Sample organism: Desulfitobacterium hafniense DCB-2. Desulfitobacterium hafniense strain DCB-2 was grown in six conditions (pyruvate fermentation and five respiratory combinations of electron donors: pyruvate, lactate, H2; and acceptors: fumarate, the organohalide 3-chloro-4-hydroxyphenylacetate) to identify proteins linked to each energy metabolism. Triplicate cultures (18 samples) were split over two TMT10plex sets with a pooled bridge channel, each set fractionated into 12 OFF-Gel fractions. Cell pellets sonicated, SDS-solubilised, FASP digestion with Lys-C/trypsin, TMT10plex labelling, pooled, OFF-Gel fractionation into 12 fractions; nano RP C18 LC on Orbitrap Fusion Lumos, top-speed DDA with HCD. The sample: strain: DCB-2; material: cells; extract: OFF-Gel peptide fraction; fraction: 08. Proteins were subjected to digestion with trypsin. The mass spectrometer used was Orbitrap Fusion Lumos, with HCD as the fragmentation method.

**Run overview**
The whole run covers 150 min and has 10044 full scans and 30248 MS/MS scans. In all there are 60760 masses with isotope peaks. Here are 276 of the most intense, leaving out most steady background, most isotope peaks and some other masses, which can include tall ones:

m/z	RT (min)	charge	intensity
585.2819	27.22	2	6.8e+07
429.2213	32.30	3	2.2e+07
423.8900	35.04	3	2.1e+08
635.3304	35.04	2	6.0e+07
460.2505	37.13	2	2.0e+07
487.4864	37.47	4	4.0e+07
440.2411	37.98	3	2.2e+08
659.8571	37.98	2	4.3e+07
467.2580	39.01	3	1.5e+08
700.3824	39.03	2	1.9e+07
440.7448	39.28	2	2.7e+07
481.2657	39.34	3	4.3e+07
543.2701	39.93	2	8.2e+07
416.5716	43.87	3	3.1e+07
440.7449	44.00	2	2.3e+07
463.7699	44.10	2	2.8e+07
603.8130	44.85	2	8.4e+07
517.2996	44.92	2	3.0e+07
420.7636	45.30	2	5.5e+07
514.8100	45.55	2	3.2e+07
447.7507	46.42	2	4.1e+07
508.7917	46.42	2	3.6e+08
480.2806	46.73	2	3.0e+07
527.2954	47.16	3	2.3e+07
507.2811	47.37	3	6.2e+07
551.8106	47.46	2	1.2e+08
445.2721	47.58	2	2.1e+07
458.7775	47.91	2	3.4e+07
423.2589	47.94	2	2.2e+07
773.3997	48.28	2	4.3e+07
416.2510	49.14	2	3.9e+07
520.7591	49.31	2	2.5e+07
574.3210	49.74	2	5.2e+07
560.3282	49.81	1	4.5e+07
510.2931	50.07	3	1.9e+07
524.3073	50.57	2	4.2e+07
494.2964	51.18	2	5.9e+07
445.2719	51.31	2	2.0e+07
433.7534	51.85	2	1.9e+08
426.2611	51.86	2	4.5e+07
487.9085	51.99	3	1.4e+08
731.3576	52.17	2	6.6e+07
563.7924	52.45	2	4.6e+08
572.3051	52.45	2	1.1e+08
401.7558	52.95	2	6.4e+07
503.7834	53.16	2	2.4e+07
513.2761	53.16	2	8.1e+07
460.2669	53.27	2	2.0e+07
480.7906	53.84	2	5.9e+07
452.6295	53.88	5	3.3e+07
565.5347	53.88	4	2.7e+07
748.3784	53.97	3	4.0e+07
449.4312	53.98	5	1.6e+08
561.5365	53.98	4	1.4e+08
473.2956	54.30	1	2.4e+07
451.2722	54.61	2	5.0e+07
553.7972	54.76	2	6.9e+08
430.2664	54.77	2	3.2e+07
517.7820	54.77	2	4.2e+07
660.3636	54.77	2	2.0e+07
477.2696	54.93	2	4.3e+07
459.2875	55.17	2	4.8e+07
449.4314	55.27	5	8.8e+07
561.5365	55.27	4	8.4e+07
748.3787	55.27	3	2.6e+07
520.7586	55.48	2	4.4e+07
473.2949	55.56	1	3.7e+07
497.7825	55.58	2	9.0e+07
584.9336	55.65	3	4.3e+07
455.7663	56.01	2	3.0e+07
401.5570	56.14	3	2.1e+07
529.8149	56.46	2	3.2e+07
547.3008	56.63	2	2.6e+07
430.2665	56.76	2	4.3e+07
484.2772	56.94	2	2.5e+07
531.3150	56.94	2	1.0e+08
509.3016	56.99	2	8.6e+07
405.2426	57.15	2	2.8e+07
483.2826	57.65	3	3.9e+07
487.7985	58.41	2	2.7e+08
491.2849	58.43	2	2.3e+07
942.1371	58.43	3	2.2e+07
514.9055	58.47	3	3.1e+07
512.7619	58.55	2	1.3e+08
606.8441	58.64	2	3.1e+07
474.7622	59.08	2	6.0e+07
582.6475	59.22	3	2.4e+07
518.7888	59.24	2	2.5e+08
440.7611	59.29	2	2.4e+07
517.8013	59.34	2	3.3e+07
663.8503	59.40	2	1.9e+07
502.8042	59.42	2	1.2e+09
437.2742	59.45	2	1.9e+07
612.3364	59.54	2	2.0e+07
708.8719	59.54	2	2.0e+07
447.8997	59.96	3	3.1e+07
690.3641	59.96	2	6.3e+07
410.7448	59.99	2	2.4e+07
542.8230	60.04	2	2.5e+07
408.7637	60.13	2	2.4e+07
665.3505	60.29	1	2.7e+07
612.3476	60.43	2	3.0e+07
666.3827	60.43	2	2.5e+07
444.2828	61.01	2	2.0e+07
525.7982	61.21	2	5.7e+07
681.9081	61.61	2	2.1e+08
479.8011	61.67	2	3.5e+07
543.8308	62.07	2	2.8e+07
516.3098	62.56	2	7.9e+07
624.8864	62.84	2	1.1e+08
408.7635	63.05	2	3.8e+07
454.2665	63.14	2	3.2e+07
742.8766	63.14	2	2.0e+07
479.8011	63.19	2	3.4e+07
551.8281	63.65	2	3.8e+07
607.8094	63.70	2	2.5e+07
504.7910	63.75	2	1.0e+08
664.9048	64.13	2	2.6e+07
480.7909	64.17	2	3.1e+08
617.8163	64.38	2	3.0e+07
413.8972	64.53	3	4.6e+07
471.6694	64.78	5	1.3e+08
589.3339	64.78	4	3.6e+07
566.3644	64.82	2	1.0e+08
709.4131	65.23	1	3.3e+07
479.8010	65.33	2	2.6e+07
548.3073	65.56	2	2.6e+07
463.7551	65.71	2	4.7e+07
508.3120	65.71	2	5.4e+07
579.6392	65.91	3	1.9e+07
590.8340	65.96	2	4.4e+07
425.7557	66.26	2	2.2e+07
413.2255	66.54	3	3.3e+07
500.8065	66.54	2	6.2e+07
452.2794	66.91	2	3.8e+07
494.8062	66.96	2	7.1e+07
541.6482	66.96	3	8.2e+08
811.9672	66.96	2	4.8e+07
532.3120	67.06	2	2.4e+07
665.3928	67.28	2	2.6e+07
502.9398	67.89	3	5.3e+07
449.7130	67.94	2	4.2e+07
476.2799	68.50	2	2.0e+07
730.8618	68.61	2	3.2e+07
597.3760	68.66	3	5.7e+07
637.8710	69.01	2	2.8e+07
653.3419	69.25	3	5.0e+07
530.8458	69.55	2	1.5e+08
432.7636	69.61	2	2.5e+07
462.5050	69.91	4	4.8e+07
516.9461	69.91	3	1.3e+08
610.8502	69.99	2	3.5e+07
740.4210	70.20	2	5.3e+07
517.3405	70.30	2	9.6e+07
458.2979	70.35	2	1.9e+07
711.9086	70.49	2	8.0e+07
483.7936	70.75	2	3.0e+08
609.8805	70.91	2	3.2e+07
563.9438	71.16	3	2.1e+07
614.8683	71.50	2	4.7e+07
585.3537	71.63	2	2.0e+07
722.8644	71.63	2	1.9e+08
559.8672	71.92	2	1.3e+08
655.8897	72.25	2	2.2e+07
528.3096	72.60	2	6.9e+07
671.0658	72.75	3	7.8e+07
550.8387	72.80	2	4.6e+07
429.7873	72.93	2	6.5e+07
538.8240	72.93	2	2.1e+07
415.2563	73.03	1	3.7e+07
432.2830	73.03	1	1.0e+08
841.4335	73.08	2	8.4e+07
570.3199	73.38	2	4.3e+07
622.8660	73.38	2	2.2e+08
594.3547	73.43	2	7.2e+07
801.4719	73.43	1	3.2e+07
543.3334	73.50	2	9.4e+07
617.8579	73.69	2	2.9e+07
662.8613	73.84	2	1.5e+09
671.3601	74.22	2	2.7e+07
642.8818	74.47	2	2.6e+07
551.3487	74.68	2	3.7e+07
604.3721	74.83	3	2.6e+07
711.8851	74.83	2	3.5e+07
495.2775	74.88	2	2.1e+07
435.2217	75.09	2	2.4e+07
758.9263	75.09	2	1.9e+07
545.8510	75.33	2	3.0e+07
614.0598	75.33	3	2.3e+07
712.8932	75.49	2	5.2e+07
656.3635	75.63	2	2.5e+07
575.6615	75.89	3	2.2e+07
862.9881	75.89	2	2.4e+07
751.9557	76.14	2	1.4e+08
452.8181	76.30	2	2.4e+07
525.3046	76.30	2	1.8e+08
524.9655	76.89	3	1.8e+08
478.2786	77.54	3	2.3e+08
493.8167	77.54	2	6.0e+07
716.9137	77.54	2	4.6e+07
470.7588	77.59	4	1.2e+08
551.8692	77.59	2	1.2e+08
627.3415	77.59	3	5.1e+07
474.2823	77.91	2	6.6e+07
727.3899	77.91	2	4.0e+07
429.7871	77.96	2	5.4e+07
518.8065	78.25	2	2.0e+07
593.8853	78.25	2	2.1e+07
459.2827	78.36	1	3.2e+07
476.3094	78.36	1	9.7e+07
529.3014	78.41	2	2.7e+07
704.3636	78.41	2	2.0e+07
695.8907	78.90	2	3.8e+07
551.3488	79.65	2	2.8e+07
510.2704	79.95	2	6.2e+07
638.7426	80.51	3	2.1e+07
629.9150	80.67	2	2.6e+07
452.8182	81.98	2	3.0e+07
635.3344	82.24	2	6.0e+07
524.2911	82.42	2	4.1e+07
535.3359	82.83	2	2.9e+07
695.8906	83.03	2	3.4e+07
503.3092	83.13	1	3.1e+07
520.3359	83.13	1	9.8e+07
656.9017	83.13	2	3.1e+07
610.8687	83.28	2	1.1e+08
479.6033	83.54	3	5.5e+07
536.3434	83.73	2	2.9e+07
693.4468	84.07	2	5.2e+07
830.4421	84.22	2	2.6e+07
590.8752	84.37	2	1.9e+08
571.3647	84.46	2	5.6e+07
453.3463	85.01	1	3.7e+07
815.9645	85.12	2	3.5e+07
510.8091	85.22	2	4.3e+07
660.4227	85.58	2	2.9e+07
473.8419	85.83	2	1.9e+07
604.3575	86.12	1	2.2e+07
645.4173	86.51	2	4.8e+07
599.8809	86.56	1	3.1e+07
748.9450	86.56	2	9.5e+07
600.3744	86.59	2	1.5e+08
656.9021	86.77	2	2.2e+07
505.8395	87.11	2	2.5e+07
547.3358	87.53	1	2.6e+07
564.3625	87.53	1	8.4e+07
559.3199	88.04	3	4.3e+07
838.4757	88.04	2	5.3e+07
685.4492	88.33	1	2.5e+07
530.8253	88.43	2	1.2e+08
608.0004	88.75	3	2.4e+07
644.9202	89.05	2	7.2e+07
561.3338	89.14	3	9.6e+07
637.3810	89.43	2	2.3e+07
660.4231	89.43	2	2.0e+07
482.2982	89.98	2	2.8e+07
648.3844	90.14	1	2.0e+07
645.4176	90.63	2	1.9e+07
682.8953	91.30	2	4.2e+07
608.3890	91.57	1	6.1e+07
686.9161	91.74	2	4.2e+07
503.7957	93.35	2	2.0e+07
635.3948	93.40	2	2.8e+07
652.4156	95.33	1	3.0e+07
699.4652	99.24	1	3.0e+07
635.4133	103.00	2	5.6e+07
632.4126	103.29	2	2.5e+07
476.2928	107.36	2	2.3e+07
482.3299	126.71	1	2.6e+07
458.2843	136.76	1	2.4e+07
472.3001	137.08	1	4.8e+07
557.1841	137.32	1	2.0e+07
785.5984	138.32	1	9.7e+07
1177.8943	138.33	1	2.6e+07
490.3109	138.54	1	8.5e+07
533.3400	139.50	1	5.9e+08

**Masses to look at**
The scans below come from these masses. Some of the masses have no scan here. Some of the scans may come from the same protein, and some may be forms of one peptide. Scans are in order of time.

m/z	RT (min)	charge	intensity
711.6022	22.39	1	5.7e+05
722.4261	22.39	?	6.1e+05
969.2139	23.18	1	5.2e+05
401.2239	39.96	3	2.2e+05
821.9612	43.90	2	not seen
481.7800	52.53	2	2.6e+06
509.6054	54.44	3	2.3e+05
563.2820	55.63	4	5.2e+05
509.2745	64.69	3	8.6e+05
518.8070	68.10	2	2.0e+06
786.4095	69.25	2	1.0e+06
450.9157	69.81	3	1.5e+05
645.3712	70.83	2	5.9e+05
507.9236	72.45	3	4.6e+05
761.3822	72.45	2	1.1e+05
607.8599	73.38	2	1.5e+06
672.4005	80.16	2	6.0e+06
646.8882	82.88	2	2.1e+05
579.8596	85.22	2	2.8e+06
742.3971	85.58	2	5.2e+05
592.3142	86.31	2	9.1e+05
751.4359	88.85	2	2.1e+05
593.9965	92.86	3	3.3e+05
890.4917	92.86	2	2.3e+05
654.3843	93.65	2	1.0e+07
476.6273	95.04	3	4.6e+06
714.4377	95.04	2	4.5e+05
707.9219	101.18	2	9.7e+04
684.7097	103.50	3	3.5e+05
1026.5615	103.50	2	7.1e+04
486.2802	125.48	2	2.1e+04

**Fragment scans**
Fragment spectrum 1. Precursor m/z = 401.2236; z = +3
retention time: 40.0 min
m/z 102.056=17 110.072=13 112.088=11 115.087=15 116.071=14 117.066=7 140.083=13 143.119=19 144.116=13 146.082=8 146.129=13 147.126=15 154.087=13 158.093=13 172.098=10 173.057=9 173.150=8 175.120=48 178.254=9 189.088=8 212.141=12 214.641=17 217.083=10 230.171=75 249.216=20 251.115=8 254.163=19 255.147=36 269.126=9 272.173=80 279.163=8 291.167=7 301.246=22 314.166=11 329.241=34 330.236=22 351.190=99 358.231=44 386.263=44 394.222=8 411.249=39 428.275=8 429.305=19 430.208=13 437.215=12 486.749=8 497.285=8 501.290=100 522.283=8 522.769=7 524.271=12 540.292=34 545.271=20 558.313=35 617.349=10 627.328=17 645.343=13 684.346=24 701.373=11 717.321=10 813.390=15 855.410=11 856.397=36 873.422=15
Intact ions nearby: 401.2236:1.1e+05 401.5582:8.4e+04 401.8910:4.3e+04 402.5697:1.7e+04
Assigned peaks:
175.120  y1+ +R
272.173  y2+ +P
428.275  y3+ +R
214.641  y3++
279.163  y4++ +E
701.373  y6+ +GS
351.190  y6++
873.422  y8+ +GD
437.215  y8++
329.241  b1+ +(tmt)-V
386.263  b2+ +G
501.290  b3+ +D
558.313  b4+ +G
645.343  b5+ +S
158.093  y1-NH3+
254.163  y2-H2O+
255.147  y2-NH3+
411.249  y3-NH3+
314.166  y5-NH3++
684.346  y6-NH3+
855.410  y8-H2O+
856.397  y8-NH3+
627.328  b5-H2O+
301.246  a1+
617.349  a5+
173.057  internal GD
189.088  internal SE-CO
217.083  internal SE
430.208  internal GSER
102.056  immonium E
112.088  immonium R-NH3
230.171  whole tag
Ranking: {"(tmt)-VGDGSERPR": "99%"}
From: Glycosyl transferase group 1 (Dhaf_4499, B8FWK2)

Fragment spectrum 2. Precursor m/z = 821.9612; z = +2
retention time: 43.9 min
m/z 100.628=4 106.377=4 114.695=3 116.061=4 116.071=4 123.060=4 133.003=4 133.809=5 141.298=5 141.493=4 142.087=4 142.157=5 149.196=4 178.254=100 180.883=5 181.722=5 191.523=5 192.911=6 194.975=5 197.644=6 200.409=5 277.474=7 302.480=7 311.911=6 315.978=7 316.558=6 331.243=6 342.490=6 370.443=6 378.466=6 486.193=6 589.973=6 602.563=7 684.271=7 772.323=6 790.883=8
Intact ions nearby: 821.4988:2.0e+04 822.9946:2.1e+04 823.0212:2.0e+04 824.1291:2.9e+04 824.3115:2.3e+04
Assigned peaks: -
Ranking: no confident match

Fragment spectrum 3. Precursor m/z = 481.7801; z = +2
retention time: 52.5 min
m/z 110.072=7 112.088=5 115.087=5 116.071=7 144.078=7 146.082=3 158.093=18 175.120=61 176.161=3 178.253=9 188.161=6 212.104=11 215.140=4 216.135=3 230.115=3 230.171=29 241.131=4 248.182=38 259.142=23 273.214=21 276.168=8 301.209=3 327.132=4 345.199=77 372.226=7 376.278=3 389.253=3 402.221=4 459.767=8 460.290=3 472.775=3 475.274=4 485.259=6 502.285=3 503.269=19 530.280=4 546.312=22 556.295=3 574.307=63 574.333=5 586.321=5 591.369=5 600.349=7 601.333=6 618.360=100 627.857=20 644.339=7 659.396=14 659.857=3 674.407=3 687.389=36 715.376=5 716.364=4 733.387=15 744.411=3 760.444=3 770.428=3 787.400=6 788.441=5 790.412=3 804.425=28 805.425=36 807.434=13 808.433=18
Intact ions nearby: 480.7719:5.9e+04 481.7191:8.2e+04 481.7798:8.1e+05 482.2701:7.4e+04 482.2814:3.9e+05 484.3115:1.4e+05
Assigned peaks:
175.120  y1+ +R
276.168  y2+ +T
389.253  y3+ +L
460.290  y4+ +A
618.360  y6+ +GT
345.199  b1+ +(tmt)-N(deam)
402.221  b2+ +G
503.269  b3+ +T
574.307  b4+ +A
687.389  b5+ +L
788.441  b6+ +T
158.093  y1-NH3+
259.142  y2-NH3+
372.226  y3-NH3+
600.349  y6-H2O+
601.333  y6-NH3+
485.259  b3-H2O+
556.295  b4-H2O+
770.428  b6-H2O+
475.274  a3+
546.312  a4+
659.396  a5+
760.444  a6+
472.775  p-H2O++
212.104  internal GTA-H2O
215.140  internal LT
230.115  internal GTA
112.088  immonium R-NH3
230.171  whole tag
Ranking: {"(tmt)-N(deam)GTALTR": "99%"}
From: Queuine tRNA-ribosyltransferase (tgt, B8FQV2)

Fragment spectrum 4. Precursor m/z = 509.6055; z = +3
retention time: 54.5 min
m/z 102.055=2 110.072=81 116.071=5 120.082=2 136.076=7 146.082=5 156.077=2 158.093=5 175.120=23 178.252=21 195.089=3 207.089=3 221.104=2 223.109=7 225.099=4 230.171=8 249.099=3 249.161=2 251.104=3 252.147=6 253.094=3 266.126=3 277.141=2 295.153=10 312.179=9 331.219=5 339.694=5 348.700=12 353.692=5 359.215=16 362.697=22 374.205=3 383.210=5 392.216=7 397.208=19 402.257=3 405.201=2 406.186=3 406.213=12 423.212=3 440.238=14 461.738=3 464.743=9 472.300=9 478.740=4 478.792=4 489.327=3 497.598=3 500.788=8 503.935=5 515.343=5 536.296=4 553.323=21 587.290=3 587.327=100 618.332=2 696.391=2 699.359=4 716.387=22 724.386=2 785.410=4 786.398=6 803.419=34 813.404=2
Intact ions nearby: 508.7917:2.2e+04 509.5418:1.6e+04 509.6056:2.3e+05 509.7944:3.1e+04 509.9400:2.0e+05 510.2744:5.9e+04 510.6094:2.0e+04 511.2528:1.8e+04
Assigned peaks:
175.120  y1+ +R
312.179  y2+ +H
440.238  y3+ +Q
553.323  y4+ +L
716.387  y5+ +Y
803.419  y6+ +S
359.215  b1+ +(tmt)-E
472.300  b2+ +I
587.327  b3+ +N(deam)
724.386  b4+ +H
362.697  b4++
406.213  b5++ +S
158.093  y1-NH3+
295.153  y2-NH3+
423.212  y3-NH3+
536.296  y4-NH3+
699.359  y5-NH3+
785.410  y6-H2O+
786.398  y6-NH3+
461.738  y7-H2O++
353.692  b4-H2O++
397.208  b5-H2O++
478.740  b6-H2O++
331.219  a1+
696.391  a4+
207.089  internal HS-H2O
223.109  internal SY-CO
225.099  internal HS
251.104  internal SY
253.094  internal N(deam)H
266.126  internal QH
102.055  immonium E
110.072  immonium H
136.076  immonium Y
230.171  whole tag
Ranking: {"(tmt)-EIN(deam)HSYLQHR": "99%"}
From: DNA topoisomerase (ATP-hydrolyzing) (Dhaf_2677, B8FW91)

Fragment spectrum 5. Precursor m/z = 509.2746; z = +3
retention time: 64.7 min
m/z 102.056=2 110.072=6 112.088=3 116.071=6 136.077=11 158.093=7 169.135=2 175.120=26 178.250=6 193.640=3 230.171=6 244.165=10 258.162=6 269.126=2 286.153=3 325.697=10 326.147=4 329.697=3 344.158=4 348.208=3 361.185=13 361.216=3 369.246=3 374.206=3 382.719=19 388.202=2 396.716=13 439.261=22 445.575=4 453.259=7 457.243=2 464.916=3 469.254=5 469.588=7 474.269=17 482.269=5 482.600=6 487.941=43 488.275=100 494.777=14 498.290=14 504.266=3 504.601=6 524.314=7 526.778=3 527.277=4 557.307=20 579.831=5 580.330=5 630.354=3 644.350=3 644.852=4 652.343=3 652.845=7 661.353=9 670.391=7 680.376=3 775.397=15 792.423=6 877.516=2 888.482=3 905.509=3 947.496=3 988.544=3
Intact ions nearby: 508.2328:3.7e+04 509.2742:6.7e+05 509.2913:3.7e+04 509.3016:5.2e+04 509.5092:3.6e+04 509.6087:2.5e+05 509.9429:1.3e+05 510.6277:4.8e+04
Assigned peaks:
175.120  y1+ +R
361.185  y3+ +GE
474.269  y4+ +I
193.640  b1++ +(tmt)-R
258.162  b2++ +E
792.423  b4+ +YN
396.716  b4++
905.509  b5+ +L
453.259  b5++
526.778  b6++ +M(ox)
158.093  y1-NH3+
286.153  y2-H2O+
344.158  y3-NH3+
457.243  y4-NH3+
557.307  y5-CH4SO+
670.391  y6-CH4SO+
947.496  y8-CH4SO+
498.290  b2-NH3+
661.353  b3-NH3+
775.397  b4-NH3+
388.202  b4-NH3++
888.482  b5-NH3+
988.544  b6-CH4SO+
877.516  a5+
487.941  p-CH4SO+++
102.056  immonium E
112.088  immonium R-NH3
136.077  immonium Y
230.171  whole tag
527.277  b6++ isotope
Ranking: {"(tmt)-REYNLM(ox)IGER": "99%"}
From: Cell shape-determining protein MreB (mreB, B8FZ06)

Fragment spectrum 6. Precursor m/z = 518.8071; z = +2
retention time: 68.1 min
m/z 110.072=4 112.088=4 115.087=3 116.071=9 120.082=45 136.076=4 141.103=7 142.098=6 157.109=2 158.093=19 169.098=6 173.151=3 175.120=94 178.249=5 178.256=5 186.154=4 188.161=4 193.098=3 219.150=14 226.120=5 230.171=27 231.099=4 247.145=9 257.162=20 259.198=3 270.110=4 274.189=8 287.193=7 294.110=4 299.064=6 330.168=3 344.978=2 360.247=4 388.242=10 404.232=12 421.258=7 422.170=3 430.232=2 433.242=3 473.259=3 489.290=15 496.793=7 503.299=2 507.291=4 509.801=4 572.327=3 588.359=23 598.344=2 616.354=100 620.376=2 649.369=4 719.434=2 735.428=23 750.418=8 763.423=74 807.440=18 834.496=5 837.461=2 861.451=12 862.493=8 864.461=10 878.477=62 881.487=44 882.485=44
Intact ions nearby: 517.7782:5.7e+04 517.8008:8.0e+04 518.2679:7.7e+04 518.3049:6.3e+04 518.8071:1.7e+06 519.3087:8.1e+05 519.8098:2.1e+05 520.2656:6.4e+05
Assigned peaks:
175.120  y1+ +R
274.189  y2+ +V
421.258  y3+ +F
649.369  y5+ +EV
750.418  y6+ +T
287.193  b1+ +(tmt)-G
388.242  b2+ +T
616.354  b4+ +EV
763.423  b5+ +F
862.493  b6+ +V
157.109  y1-H2O+
158.093  y1-NH3+
257.162  y2-NH3+
404.232  y3-NH3+
503.299  y4-NH3+
598.344  b4-H2O+
259.198  a1+
360.247  a2+
489.290  a3+
588.359  a4+
735.428  a5+
834.496  a6+
509.801  p-H2O++
219.150  internal VF-CO
231.099  internal TE
247.145  internal VF
330.168  internal TEV
112.088  immonium R-NH3
120.082  immonium F
230.171  whole tag
Ranking: {"(tmt)-GTEVFVR": "95%"}
From: FeoA family protein (Dhaf_3460, B8FQ17)

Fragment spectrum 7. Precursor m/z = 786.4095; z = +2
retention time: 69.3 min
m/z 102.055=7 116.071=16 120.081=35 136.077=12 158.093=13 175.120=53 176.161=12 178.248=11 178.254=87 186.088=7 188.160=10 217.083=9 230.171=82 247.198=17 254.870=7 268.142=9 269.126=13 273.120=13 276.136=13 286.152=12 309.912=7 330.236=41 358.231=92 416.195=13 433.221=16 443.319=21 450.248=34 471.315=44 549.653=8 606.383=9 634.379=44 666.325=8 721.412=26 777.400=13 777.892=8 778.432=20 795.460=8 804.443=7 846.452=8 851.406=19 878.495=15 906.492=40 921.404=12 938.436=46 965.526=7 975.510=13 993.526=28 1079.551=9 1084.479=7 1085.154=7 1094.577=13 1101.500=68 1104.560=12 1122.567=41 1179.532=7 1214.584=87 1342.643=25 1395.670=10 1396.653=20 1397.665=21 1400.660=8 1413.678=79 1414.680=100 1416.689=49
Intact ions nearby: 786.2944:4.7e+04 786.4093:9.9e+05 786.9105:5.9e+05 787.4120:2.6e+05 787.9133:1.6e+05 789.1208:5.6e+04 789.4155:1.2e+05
Assigned peaks:
175.120  y1+ +R
450.248  y3+ +FQ
666.325  y5+ +SE
851.406  y7+ +GQ
938.436  y8+ +S
1101.500  y9+ +Y
1214.584  y10+ +L
358.231  b1+ +(tmt)-Q
471.315  b2+ +L
634.379  b3+ +Y
721.412  b4+ +S
778.432  b5+ +G
906.492  b6+ +Q
993.526  b7+ +S
1122.567  b8+ +E
158.093  y1-NH3+
286.152  y2-NH3+
433.221  y3-NH3+
921.404  y8-NH3+
1084.479  y9-NH3+
975.510  b7-H2O+
1104.560  b8-H2O+
330.236  a1+
443.319  a2+
606.383  a3+
878.495  a6+
965.526  a7+
1094.577  a8+
777.400  p-H2O++
777.892  p-NH3++
186.088  internal GQ
217.083  internal SE
273.120  internal SGQ
276.136  internal FQ
102.055  immonium E
120.081  immonium F
136.077  immonium Y
230.171  whole tag
Ranking: {"(tmt)-QLYSGQSEFQR": "99%"}
From: Polyamine aminopropyltransferase (speE, B8FZG7)

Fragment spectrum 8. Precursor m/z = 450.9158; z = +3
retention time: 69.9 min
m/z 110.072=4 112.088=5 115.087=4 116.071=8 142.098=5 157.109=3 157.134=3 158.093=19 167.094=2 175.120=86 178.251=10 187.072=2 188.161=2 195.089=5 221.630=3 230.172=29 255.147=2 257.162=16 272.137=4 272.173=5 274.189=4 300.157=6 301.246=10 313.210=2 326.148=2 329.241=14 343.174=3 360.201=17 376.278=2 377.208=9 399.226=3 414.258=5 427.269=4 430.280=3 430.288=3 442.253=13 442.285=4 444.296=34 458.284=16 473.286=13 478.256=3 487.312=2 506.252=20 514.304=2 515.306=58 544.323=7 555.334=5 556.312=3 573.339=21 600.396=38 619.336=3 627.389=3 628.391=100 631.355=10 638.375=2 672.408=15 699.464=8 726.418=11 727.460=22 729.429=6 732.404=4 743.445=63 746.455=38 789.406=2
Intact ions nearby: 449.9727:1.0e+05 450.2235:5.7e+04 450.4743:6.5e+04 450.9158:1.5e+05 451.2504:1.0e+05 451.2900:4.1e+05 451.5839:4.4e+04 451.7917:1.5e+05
Assigned peaks:
175.120  y1+ +R
360.201  y3+ +AN
473.286  y4+ +I
544.323  y5+ +A
631.355  y6+ +S
732.404  y7+ +T
377.208  b1+ +(tmt)-M(ox)
506.252  b2+ +E
619.336  b3+ +L
157.109  y1-H2O+
158.093  y1-NH3+
272.137  y2-NH3+
343.174  y3-NH3+
442.253  b2-CH4SO+
555.334  b3-CH4SO+
789.406  b5-H2O+
478.256  a2+
112.088  immonium R-NH3
230.172  whole tag
Ranking: {"(tmt)-M(ox)ELTSAIANR": "99%"}
From: Methyl-accepting chemotaxis sensory transducer (Dhaf_4516, B8FWL9)

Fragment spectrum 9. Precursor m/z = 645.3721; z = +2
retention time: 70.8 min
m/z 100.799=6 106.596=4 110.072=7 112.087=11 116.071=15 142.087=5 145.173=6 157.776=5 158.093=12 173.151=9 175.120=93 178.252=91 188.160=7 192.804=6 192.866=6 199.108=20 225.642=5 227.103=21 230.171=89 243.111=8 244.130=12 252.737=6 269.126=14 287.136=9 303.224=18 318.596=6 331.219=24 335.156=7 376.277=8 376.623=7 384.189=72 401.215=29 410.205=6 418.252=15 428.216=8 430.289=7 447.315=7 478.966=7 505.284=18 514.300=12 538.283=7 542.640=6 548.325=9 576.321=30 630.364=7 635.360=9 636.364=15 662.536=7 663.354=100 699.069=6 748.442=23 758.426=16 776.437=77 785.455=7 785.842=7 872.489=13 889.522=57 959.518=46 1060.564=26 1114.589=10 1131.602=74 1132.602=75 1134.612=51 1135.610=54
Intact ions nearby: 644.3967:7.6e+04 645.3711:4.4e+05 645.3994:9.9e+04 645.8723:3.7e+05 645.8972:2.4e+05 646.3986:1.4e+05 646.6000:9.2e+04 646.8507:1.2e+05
Assigned peaks:
175.120  y1+ +R
401.215  y3+ +PE
514.300  y4+ +L
785.455  y7+ +ASL
872.489  y8+ +S
959.518  y9+ +S
331.219  b1+ +(tmt)-T
418.252  b2+ +S
505.284  b3+ +S
576.321  b4+ +A
663.354  b5+ +S
776.437  b6+ +L
889.522  b7+ +L
158.093  y1-NH3+
287.136  y2-NH3+
384.189  y3-NH3+
758.426  b6-H2O+
303.224  a1+
548.325  a4+
635.360  a5+
748.442  a6+
636.364  p-H2O++
199.108  internal PE-CO
227.103  internal PE
112.087  immonium R-NH3
230.171  whole tag
Ranking: {"(tmt)-TSSASLLPER": "99%"}
From: Peptidoglycan glycosyltransferase (Dhaf_2771, B8FX76)

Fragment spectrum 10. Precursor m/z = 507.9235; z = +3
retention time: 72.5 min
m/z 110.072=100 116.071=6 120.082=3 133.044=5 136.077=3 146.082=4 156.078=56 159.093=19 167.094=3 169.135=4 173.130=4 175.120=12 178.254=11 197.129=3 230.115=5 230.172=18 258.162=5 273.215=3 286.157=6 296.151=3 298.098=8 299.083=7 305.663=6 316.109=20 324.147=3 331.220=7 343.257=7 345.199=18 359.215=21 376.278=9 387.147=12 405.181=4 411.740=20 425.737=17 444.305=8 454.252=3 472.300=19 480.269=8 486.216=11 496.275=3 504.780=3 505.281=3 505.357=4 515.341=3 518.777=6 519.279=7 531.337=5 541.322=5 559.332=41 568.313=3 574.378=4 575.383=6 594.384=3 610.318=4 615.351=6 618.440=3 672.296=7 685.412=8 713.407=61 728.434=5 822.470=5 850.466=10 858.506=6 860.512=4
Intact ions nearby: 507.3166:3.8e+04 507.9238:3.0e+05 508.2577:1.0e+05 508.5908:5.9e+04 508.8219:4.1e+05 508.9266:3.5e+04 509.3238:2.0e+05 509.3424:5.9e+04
Assigned peaks:
156.078  y1+ +H
316.109  y2+ +C(cam)
387.147  y3+ +A
486.216  y4+ +V
672.296  y5+ +W
405.181  y6++ +H
359.215  b1+ +(tmt)-E
472.300  b2+ +I
559.332  b3+ +S
713.407  b5+ +PG
850.466  b6+ +H
425.737  b6++
518.777  b7++ +W
568.313  b8++ +V
298.098  y2-H2O+
541.322  b3-H2O+
331.220  a1+
444.305  a2+
531.337  a3+
685.412  a5+
822.470  a6+
258.162  internal WV-CO
286.157  internal WV
296.151  internal HW-CO
324.147  internal HW
110.072  immonium H
133.044  immonium C(cam)
159.093  immonium W
230.172  whole tag
519.279  b7++ isotope
Ranking: {"(tmt)-EISPGHWVAC(cam)H": "99%"}
From: Oligopeptide/dipeptide ABC transporter, ATPase subunit (Dhaf_0457, B8G201)

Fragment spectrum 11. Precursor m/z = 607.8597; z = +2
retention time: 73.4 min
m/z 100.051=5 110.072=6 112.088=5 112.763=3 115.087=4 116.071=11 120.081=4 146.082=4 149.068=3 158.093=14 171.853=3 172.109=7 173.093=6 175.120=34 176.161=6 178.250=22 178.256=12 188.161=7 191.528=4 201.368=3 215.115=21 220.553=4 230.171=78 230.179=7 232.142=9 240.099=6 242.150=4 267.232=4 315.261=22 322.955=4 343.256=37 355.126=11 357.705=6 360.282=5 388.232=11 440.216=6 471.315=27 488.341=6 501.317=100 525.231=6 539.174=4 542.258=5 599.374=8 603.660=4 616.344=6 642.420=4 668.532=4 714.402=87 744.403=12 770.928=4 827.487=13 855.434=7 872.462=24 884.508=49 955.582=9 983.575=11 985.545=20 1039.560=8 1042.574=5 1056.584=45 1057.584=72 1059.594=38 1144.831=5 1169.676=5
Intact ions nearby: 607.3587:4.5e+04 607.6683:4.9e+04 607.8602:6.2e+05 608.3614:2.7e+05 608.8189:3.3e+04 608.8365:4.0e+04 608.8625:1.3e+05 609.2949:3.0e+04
Assigned peaks:
175.120  y1+ +R
232.142  y2+ +G
388.232  y4+ +GV
501.317  y5+ +L
616.344  y6+ +D
744.403  y7+ +Q
872.462  y8+ +Q
343.256  b1+ +(tmt)-L
471.315  b2+ +Q
599.374  b3+ +Q
714.402  b4+ +D
827.487  b5+ +L
884.508  b6+ +G
983.575  b7+ +V
158.093  y1-NH3+
215.115  y2-NH3+
855.434  y8-NH3+
315.261  a1+
955.582  a7+
112.088  immonium R-NH3
230.171  whole tag
Ranking: {"(tmt)-LQQDLGVGR": "99%"}
From: Orotidine 5'-phosphate decarboxylase (pyrF, B8FT07)

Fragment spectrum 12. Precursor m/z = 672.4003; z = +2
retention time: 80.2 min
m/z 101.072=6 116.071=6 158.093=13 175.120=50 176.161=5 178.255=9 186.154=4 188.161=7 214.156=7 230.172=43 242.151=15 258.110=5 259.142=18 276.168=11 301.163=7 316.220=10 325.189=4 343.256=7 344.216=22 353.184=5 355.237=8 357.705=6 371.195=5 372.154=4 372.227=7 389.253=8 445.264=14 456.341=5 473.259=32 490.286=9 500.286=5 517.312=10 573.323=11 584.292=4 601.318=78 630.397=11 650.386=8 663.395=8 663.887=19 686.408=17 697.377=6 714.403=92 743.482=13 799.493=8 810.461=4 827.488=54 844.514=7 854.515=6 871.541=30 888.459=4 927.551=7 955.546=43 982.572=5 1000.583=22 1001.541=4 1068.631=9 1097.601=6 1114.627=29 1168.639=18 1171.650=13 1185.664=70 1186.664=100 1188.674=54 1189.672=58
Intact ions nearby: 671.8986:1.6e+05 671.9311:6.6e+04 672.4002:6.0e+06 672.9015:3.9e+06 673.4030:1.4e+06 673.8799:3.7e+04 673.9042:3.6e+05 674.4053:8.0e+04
Assigned peaks:
175.120  y1+ +R
276.168  y2+ +T
389.253  y3+ +L
517.312  y4+ +Q
630.397  y5+ +I
743.482  y6+ +L
871.541  y7+ +Q
1000.583  y8+ +E
344.216  b1+ +(tmt)-N
473.259  b2+ +E
601.318  b3+ +Q
714.403  b4+ +L
827.488  b5+ +I
955.546  b6+ +Q
1068.631  b7+ +L
158.093  y1-NH3+
259.142  y2-NH3+
372.227  y3-NH3+
500.286  y4-NH3+
854.515  y7-NH3+
982.572  y8-H2O+
584.292  b3-NH3+
697.377  b4-NH3+
810.461  b5-NH3+
316.220  a1+
445.264  a2+
573.323  a3+
686.408  a4+
799.493  a5+
927.551  a6+
663.395  p-H2O++
663.887  p-NH3++
214.156  internal QL-CO
242.151  internal QL
258.110  internal EQ
353.184  internal EQL-H2O
355.237  internal QLI
371.195  internal EQL
101.072  immonium Q
230.172  whole tag
Ranking: {"(tmt)-NEQLIQLTR": "99%"}
From: Protein serine/threonine phosphatase (Dhaf_3847, B8FS75)

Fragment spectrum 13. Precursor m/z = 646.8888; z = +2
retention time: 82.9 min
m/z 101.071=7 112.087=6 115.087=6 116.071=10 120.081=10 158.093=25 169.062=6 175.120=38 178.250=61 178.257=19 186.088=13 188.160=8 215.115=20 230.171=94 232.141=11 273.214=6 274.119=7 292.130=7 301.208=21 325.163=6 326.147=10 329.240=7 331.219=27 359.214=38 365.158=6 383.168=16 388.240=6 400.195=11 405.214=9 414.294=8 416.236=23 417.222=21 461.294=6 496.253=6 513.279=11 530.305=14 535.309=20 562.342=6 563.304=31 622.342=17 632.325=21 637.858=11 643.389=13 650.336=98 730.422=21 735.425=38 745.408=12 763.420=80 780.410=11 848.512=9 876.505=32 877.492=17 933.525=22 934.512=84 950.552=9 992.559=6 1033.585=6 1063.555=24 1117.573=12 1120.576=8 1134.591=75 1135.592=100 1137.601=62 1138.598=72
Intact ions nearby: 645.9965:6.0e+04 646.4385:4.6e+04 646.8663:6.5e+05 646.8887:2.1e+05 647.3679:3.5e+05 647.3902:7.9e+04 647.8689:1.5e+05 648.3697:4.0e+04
Assigned peaks:
562.342  y3+ +GEK(tmt)
780.410  y4+ +W(diox)
992.559  y6+ +LV
301.208  b1+ +(tmt)-A
414.294  b2+ +L
273.214  a1+
230.171  whole tag
Ranking: {"(tmt)-ALVW(diox)GEK(tmt)": "40%", "(tmt)-SQFLSLRGR": "10%"}
From: Rubredoxin-type Fe(Cys)4 protein (Dhaf_2234, B8FSQ6), if the peptide is right

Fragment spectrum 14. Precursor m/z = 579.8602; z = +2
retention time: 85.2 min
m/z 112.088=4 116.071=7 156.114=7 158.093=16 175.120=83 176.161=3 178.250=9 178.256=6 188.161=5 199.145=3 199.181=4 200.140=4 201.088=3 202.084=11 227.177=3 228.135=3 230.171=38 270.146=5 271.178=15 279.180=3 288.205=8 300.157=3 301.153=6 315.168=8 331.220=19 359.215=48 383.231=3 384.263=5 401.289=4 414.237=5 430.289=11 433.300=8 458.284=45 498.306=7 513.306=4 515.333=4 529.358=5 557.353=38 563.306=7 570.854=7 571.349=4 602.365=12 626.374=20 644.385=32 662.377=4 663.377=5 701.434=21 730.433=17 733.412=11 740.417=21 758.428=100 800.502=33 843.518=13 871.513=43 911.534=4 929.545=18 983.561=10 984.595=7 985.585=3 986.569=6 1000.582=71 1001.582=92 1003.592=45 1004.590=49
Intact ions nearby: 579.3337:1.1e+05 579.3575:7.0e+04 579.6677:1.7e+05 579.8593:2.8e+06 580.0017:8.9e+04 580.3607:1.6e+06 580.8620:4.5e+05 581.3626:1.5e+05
Assigned peaks:
175.120  y1+ +R
288.205  y2+ +L
401.289  y3+ +L
515.333  y4+ +N
602.365  y5+ +S
701.434  y6+ +V
800.502  y7+ +V
359.215  b1+ +(tmt)-E
458.284  b2+ +V
557.353  b3+ +V
644.385  b4+ +S
758.428  b5+ +N
871.513  b6+ +L
984.595  b7+ +L
158.093  y1-NH3+
271.178  y2-NH3+
384.263  y3-NH3+
498.306  y4-NH3+
626.374  b4-H2O+
740.417  b5-H2O+
331.220  a1+
430.289  a2+
529.358  a3+
730.433  a5+
843.518  a6+
570.854  p-H2O++
571.349  p-NH3++
199.145  internal VV
199.181  internal LL-CO
200.140  internal NL-CO
202.084  internal SN
227.177  internal LL
228.135  internal NL
301.153  internal VSN
315.168  internal SNL
414.237  internal VSNL
112.088  immonium R-NH3
230.171  whole tag
Ranking: {"(tmt)-EVVSNLLR": "99%"}
From: Cell envelope-related transcriptional attenuator (Dhaf_4100, B8FTL7)

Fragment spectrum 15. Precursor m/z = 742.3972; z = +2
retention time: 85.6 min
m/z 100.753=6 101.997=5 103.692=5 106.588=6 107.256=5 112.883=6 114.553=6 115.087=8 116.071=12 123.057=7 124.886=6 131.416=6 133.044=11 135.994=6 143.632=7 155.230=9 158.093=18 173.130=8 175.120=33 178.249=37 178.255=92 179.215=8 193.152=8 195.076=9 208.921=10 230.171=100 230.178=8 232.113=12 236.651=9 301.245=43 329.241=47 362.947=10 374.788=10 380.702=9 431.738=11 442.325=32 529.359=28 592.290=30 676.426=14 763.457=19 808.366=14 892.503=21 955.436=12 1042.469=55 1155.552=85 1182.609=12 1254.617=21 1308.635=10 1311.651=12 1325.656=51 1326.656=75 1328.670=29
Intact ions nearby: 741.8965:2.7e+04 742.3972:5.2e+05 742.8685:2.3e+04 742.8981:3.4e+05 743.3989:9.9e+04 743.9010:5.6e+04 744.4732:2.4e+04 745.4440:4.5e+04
Assigned peaks:
175.120  y1+ +R
592.290  y5+
808.366  y7+ +SE
955.436  y8+ +F
1042.469  y9+ +S
1155.552  y10+ +L
329.241  b1+ +(tmt)-V
442.325  b2+ +L
529.359  b3+ +S
676.426  b4+ +F
763.457  b5+ +S
892.503  b6+ +E
158.093  y1-NH3+
301.245  a1+
133.044  immonium C(cam)
230.171  whole tag
Ranking: {"(tmt)-VLSFSETGC(cam)VR": "99%"}
From: Protein serine/threonine phosphatase (Dhaf_3847, B8FS75)

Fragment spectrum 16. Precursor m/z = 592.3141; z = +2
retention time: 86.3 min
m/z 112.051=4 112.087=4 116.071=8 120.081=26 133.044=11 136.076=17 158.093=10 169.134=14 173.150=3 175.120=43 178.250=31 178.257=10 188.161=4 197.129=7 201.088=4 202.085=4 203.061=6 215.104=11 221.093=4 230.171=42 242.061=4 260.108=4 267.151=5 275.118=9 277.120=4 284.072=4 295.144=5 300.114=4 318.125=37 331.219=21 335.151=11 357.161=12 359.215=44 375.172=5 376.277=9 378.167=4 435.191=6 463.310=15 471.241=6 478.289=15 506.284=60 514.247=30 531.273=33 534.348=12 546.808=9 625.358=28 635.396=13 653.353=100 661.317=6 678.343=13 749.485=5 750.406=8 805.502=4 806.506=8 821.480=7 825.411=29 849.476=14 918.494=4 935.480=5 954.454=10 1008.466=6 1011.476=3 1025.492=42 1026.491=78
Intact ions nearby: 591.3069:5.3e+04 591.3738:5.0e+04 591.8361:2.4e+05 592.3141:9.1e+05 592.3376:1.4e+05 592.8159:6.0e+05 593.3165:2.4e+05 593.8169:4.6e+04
Assigned peaks:
175.120  y1+ +R
335.151  y2+ +C(cam)
531.273  y4+ +PV
678.343  y5+ +F
825.411  y6+ +F
359.215  b1+ +(tmt)-E
506.284  b2+ +F
653.353  b3+ +F
750.406  b4+ +P
849.476  b5+ +V
158.093  y1-NH3+
318.125  y2-NH3+
514.247  y4-NH3+
661.317  y5-NH3+
331.219  a1+
478.289  a2+
625.358  a3+
821.480  a5+
169.134  internal PV-CO
197.129  internal PV
260.108  internal VC(cam)
267.151  internal FF-CO
295.144  internal FF
357.161  internal PVC(cam)
112.087  immonium R-NH3
120.081  immonium F
133.044  immonium C(cam)
230.171  whole tag
Ranking: {"(tmt)-EFFPVC(cam)R": "99%"}
From: Polyamine aminopropyltransferase (speE, B8FZG7)

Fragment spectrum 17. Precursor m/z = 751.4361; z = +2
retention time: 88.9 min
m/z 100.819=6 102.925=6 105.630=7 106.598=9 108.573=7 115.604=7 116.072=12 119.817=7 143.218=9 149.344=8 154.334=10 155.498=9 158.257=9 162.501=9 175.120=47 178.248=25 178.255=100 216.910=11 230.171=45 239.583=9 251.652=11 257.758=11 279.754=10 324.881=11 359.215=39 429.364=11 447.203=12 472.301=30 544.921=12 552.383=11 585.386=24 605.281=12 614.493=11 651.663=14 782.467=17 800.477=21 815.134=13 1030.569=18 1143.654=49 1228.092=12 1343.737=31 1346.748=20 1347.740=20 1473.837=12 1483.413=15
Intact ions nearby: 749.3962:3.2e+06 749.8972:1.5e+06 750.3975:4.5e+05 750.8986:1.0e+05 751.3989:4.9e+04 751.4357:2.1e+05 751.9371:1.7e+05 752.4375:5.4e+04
Assigned peaks:
175.120  y1+ +R
1030.569  y9+
1143.654  y10+ +L
359.215  b1+ +(tmt)-E
472.301  b2+ +L
585.386  b3+ +L
800.477  b5+ +QS
782.467  b5-H2O+
230.171  whole tag
Ranking: {"(tmt)-ELLQSVSNNLR": "98%"}
From: histidine kinase (Dhaf_1240, B8G182)

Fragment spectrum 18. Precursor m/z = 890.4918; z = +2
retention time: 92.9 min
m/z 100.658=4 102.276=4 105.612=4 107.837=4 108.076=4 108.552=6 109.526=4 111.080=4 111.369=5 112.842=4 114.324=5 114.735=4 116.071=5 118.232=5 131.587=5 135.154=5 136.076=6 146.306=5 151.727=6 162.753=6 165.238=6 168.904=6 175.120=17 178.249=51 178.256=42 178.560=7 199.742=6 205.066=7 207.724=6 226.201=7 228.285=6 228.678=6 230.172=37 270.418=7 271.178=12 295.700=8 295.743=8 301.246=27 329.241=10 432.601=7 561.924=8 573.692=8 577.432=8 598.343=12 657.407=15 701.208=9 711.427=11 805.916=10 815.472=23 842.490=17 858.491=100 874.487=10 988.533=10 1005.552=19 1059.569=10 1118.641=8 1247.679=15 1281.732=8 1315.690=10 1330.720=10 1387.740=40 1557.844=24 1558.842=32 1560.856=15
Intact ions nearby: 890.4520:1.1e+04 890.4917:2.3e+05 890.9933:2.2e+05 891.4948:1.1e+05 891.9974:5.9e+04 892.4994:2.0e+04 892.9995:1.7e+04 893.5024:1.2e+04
Assigned peaks:
175.120  y1+ +R
657.407  y7+
842.490  y9+ +NA
1005.552  y10+ +Y
1118.641  y11+ +L
1247.679  y12+ +E
329.241  b1+ +(tmt)-V
271.178  y2-NH3+
988.533  y10-NH3+
1330.720  y13-CH4SO+
1387.740  y14-CH4SO+
598.343  b4-CH4SO+
711.427  b5-CH4SO+
874.487  b6-CH4SO+
1059.569  b8-CH4SO+
1315.690  b12-CH4SO+
301.246  a1+
858.491  p-CH4SO++
136.076  immonium Y
230.172  whole tag
Ranking: {"(tmt)-VGM(ox)ELYNAAGAGIIR": "99%"}
From: Orotidine 5'-phosphate decarboxylase (pyrF, B8FT07)

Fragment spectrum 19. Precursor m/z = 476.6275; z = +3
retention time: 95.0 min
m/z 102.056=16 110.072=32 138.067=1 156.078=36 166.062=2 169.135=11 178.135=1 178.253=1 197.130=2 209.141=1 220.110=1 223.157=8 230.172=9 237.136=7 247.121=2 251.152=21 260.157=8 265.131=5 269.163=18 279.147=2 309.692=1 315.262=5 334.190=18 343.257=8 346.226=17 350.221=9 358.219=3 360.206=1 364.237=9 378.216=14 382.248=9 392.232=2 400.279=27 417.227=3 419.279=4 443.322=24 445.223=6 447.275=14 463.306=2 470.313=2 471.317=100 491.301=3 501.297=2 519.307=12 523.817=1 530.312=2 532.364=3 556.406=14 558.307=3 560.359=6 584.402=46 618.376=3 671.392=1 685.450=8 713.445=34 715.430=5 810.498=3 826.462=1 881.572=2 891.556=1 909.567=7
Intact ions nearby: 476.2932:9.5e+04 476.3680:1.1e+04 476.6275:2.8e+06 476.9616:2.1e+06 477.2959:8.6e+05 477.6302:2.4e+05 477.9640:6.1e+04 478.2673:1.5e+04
Assigned peaks:
156.078  y1+ +H
269.163  y2+ +L
382.248  y3+ +L
519.307  y4+ +H
260.157  y4++
618.376  y5+ +V
309.692  y5++
715.430  y6+ +P
358.219  y6++
343.257  b1+ +(tmt)-I
400.279  b2+ +G
471.317  b3+ +A
584.402  b4+ +L
713.445  b5+ +E
810.498  b6+ +P
909.567  b7+ +V
523.817  b8++ +H
138.067  y1-H2O+
251.152  y2-H2O+
364.237  y3-H2O+
501.297  y4-H2O+
826.462  y7-H2O+
891.556  b7-H2O+
315.262  a1+
443.322  a3+
556.406  a4+
685.450  a5+
881.572  a7+
169.135  internal PV-CO
197.130  internal PV
209.141  internal VH-CO
237.136  internal VH
334.190  internal PVH
350.221  internal VHL
447.275  internal PVHL
463.306  internal VHLL
560.359  internal PVHLL
102.056  immonium E
110.072  immonium H
230.172  whole tag
Ranking: {"(tmt)-IGALEPVHLLH": "99%"}
From: Rhamnan synthesis F (Dhaf_4462, B8FVR3)

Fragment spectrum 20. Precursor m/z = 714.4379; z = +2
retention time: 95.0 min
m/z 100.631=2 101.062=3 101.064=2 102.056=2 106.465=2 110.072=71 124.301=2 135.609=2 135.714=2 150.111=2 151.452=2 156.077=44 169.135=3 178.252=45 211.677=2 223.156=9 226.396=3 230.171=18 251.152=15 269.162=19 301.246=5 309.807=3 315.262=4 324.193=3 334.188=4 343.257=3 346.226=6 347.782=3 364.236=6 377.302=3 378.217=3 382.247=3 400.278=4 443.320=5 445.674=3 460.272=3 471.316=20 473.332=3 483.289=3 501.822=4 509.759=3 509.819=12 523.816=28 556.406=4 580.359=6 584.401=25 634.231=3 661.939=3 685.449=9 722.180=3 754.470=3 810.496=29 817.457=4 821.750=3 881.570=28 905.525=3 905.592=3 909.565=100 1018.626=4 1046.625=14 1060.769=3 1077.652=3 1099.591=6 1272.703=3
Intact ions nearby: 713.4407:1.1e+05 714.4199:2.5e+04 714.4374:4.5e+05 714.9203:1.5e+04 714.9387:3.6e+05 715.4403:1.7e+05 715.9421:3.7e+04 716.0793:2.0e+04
The same neutral mass as scan 19, at another charge and at about the same time. Shared peaks include scan 19's b3+, b4+, b6+, b7+, b8++, y1+, y2+ and y3+.
Assigned peaks:
156.077  y1+ +H
269.162  y2+ +L
382.247  y3+ +L
343.257  b1+ +(tmt)-I
400.278  b2+ +G
471.316  b3+ +A
584.401  b4+ +L
810.496  b6+ +EP
909.565  b7+ +V
1046.625  b8+ +H
523.816  b8++
580.359  b9++ +L
251.152  y2-H2O+
364.236  y3-H2O+
315.262  a1+
443.320  a3+
556.406  a4+
881.570  a7+
1018.626  a8+
334.188  internal PVH
102.056  immonium E
110.072  immonium H
230.171  whole tag
Ranking: {"(tmt)-IGALEPVHLLH": "98%"}
From: Rhamnan synthesis F (Dhaf_4462, B8FVR3)

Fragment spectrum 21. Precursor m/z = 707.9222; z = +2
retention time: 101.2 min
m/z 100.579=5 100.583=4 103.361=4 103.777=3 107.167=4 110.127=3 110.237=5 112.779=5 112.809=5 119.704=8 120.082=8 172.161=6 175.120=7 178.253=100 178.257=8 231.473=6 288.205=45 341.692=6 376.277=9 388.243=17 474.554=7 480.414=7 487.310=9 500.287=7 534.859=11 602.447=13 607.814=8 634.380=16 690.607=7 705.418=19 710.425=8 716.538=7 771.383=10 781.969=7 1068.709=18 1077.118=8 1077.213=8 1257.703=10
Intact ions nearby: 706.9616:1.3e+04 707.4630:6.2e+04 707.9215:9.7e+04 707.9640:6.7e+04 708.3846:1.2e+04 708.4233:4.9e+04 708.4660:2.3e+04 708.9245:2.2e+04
Assigned peaks:
175.120  y1+ +R
288.205  y2+ +L
500.287  y4+ +PD
710.425  y6+ +PL
388.243  b2+ +(tmt)-SA
487.310  b3+ +V
634.380  b4+ +F
705.418  b5+ +A
120.082  immonium F
Ranking: {"(tmt)-SAVFAPLPDLR": "99%"}
From: Replication restart protein PriA (priA, B8FS82)

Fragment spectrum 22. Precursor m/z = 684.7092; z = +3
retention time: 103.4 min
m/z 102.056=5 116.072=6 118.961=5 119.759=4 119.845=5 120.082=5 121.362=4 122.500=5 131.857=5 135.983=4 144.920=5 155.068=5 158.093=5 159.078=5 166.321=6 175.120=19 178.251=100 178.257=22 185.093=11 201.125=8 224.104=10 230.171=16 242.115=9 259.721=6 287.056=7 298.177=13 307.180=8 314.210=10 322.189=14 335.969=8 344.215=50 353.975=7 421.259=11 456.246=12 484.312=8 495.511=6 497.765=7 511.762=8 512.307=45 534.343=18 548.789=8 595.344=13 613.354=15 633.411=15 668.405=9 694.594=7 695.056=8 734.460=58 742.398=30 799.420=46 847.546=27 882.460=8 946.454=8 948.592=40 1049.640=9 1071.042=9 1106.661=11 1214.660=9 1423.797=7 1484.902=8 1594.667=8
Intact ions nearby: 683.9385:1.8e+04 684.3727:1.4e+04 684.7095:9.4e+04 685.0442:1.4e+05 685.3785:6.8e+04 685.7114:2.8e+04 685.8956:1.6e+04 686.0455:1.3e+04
Assigned peaks:
175.120  y1+ +R
322.189  y2+ +F
421.259  y3+ +V
534.343  y4+ +L
633.411  y5+ +V
734.460  y6+ +T
847.546  y7+ +L
948.592  y8+ +T
1049.640  y9+ +T
1106.661  y10+ +G
344.215  b1+ +(tmt)-N
512.307  b3+ +PA
613.354  b4+ +T
742.398  b5+ +E
799.420  b6+ +G
946.454  b7+ +M(ox)
158.093  y1-NH3+
595.344  b4-H2O+
882.460  b7-CH4SO+
484.312  a3+
159.078  internal GT
201.125  internal TV
314.210  internal LTV
102.056  immonium E
120.082  immonium F
230.171  whole tag
Ranking: {"(tmt)-NPATEGM(ox)GTTLTVLVFR": "99%"}
From: Protein serine/threonine phosphatase (Dhaf_3847, B8FS75)

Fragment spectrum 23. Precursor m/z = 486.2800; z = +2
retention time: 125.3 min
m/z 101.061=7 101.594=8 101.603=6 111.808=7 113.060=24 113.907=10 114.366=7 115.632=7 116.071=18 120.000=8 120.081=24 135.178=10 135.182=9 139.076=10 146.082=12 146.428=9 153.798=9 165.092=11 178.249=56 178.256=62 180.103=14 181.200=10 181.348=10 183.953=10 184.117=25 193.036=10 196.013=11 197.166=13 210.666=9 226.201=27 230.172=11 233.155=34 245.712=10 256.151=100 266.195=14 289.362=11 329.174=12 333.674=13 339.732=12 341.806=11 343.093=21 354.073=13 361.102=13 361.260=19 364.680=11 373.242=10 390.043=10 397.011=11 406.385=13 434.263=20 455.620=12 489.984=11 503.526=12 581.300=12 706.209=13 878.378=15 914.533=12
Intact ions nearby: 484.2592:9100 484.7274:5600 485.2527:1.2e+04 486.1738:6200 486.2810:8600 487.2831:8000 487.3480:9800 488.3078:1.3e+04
Assigned peaks: -
Ranking: unassigned

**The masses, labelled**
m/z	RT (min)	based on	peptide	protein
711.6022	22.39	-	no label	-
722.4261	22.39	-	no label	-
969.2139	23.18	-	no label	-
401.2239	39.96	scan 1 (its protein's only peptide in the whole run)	(tmt)-VGDGSERPR	Glycosyl transferase group 1 (B8FWK2) (rests on one peptide)
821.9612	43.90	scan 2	no label	-
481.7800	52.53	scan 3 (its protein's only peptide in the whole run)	(tmt)-N(deam)GTALTR	tgt (rests on one peptide)
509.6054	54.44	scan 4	(tmt)-EIN(deam)HSYLQHR	DNA topoisomerase (ATP-hydrolyzing) (B8FW91)
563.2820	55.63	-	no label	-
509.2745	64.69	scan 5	(tmt)-REYNLM(ox)IGER	mreB
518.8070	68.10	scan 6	(tmt)-GTEVFVR	FeoA family protein (B8FQ17)
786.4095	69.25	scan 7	(tmt)-QLYSGQSEFQR	speE
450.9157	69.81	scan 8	(tmt)-M(ox)ELTSAIANR	Methyl-accepting chemotaxis sensory transducer (B8FWL9)
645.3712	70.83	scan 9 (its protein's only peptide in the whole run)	(tmt)-TSSASLLPER	Peptidoglycan glycosyltransferase (B8FX76) (rests on one peptide)
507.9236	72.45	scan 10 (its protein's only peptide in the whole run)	(tmt)-EISPGHWVAC(cam)H	Oligopeptide/dipeptide ABC transporter, ATPase subunit (B8G201) (rests on one peptide)
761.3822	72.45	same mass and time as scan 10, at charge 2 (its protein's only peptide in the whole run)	(tmt)-EISPGHWVAC(cam)H	Oligopeptide/dipeptide ABC transporter, ATPase subunit (B8G201) (rests on one peptide)
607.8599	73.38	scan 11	(tmt)-LQQDLGVGR	pyrF
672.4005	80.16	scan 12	(tmt)-NEQLIQLTR	Protein serine/threonine phosphatase (B8FS75)
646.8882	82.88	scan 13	(tmt)-ALVW(diox)GEK(tmt) (only a guess)	Rubredoxin-type Fe(Cys)4 protein (B8FSQ6), if the peptide is right
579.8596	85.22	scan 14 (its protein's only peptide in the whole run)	(tmt)-EVVSNLLR	Cell envelope-related transcriptional attenuator (B8FTL7) (rests on one peptide)
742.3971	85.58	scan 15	(tmt)-VLSFSETGC(cam)VR	Protein serine/threonine phosphatase (B8FS75)
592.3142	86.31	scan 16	(tmt)-EFFPVC(cam)R	speE
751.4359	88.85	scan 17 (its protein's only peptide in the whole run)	(tmt)-ELLQSVSNNLR	histidine kinase (B8G182) (rests on one peptide)
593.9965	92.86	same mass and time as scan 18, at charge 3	(tmt)-VGM(ox)ELYNAAGAGIIR	pyrF
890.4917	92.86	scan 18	(tmt)-VGM(ox)ELYNAAGAGIIR	pyrF
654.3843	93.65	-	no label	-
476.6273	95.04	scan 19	(tmt)-IGALEPVHLLH	Rhamnan synthesis F (B8FVR3)
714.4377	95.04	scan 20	(tmt)-IGALEPVHLLH	Rhamnan synthesis F (B8FVR3)
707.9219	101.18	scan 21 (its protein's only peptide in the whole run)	(tmt)-SAVFAPLPDLR	priA (rests on one peptide)
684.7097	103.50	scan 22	(tmt)-NPATEGM(ox)GTTLTVLVFR	Protein serine/threonine phosphatase (B8FS75)
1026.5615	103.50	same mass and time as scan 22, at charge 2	(tmt)-NPATEGM(ox)GTTLTVLVFR	Protein serine/threonine phosphatase (B8FS75)
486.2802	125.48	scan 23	no label	-

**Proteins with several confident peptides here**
- Scans 7 and 16: 2 peptides of Polyamine aminopropyltransferase (speE, B8FZG7). These scans cover residues 22-32 and 210-216 of its 284 residues.
- Scans 11 and 18: 2 peptides of Orotidine 5'-phosphate decarboxylase (pyrF, B8FT07). These scans cover residues 42-56 and 140-148 of its 242 residues.
- Scans 12, 15 and 22: 3 peptides of Protein serine/threonine phosphatase (Dhaf_3847, B8FS75). These scans cover residues 3-13, 89-105 and 124-132 of its 239 residues.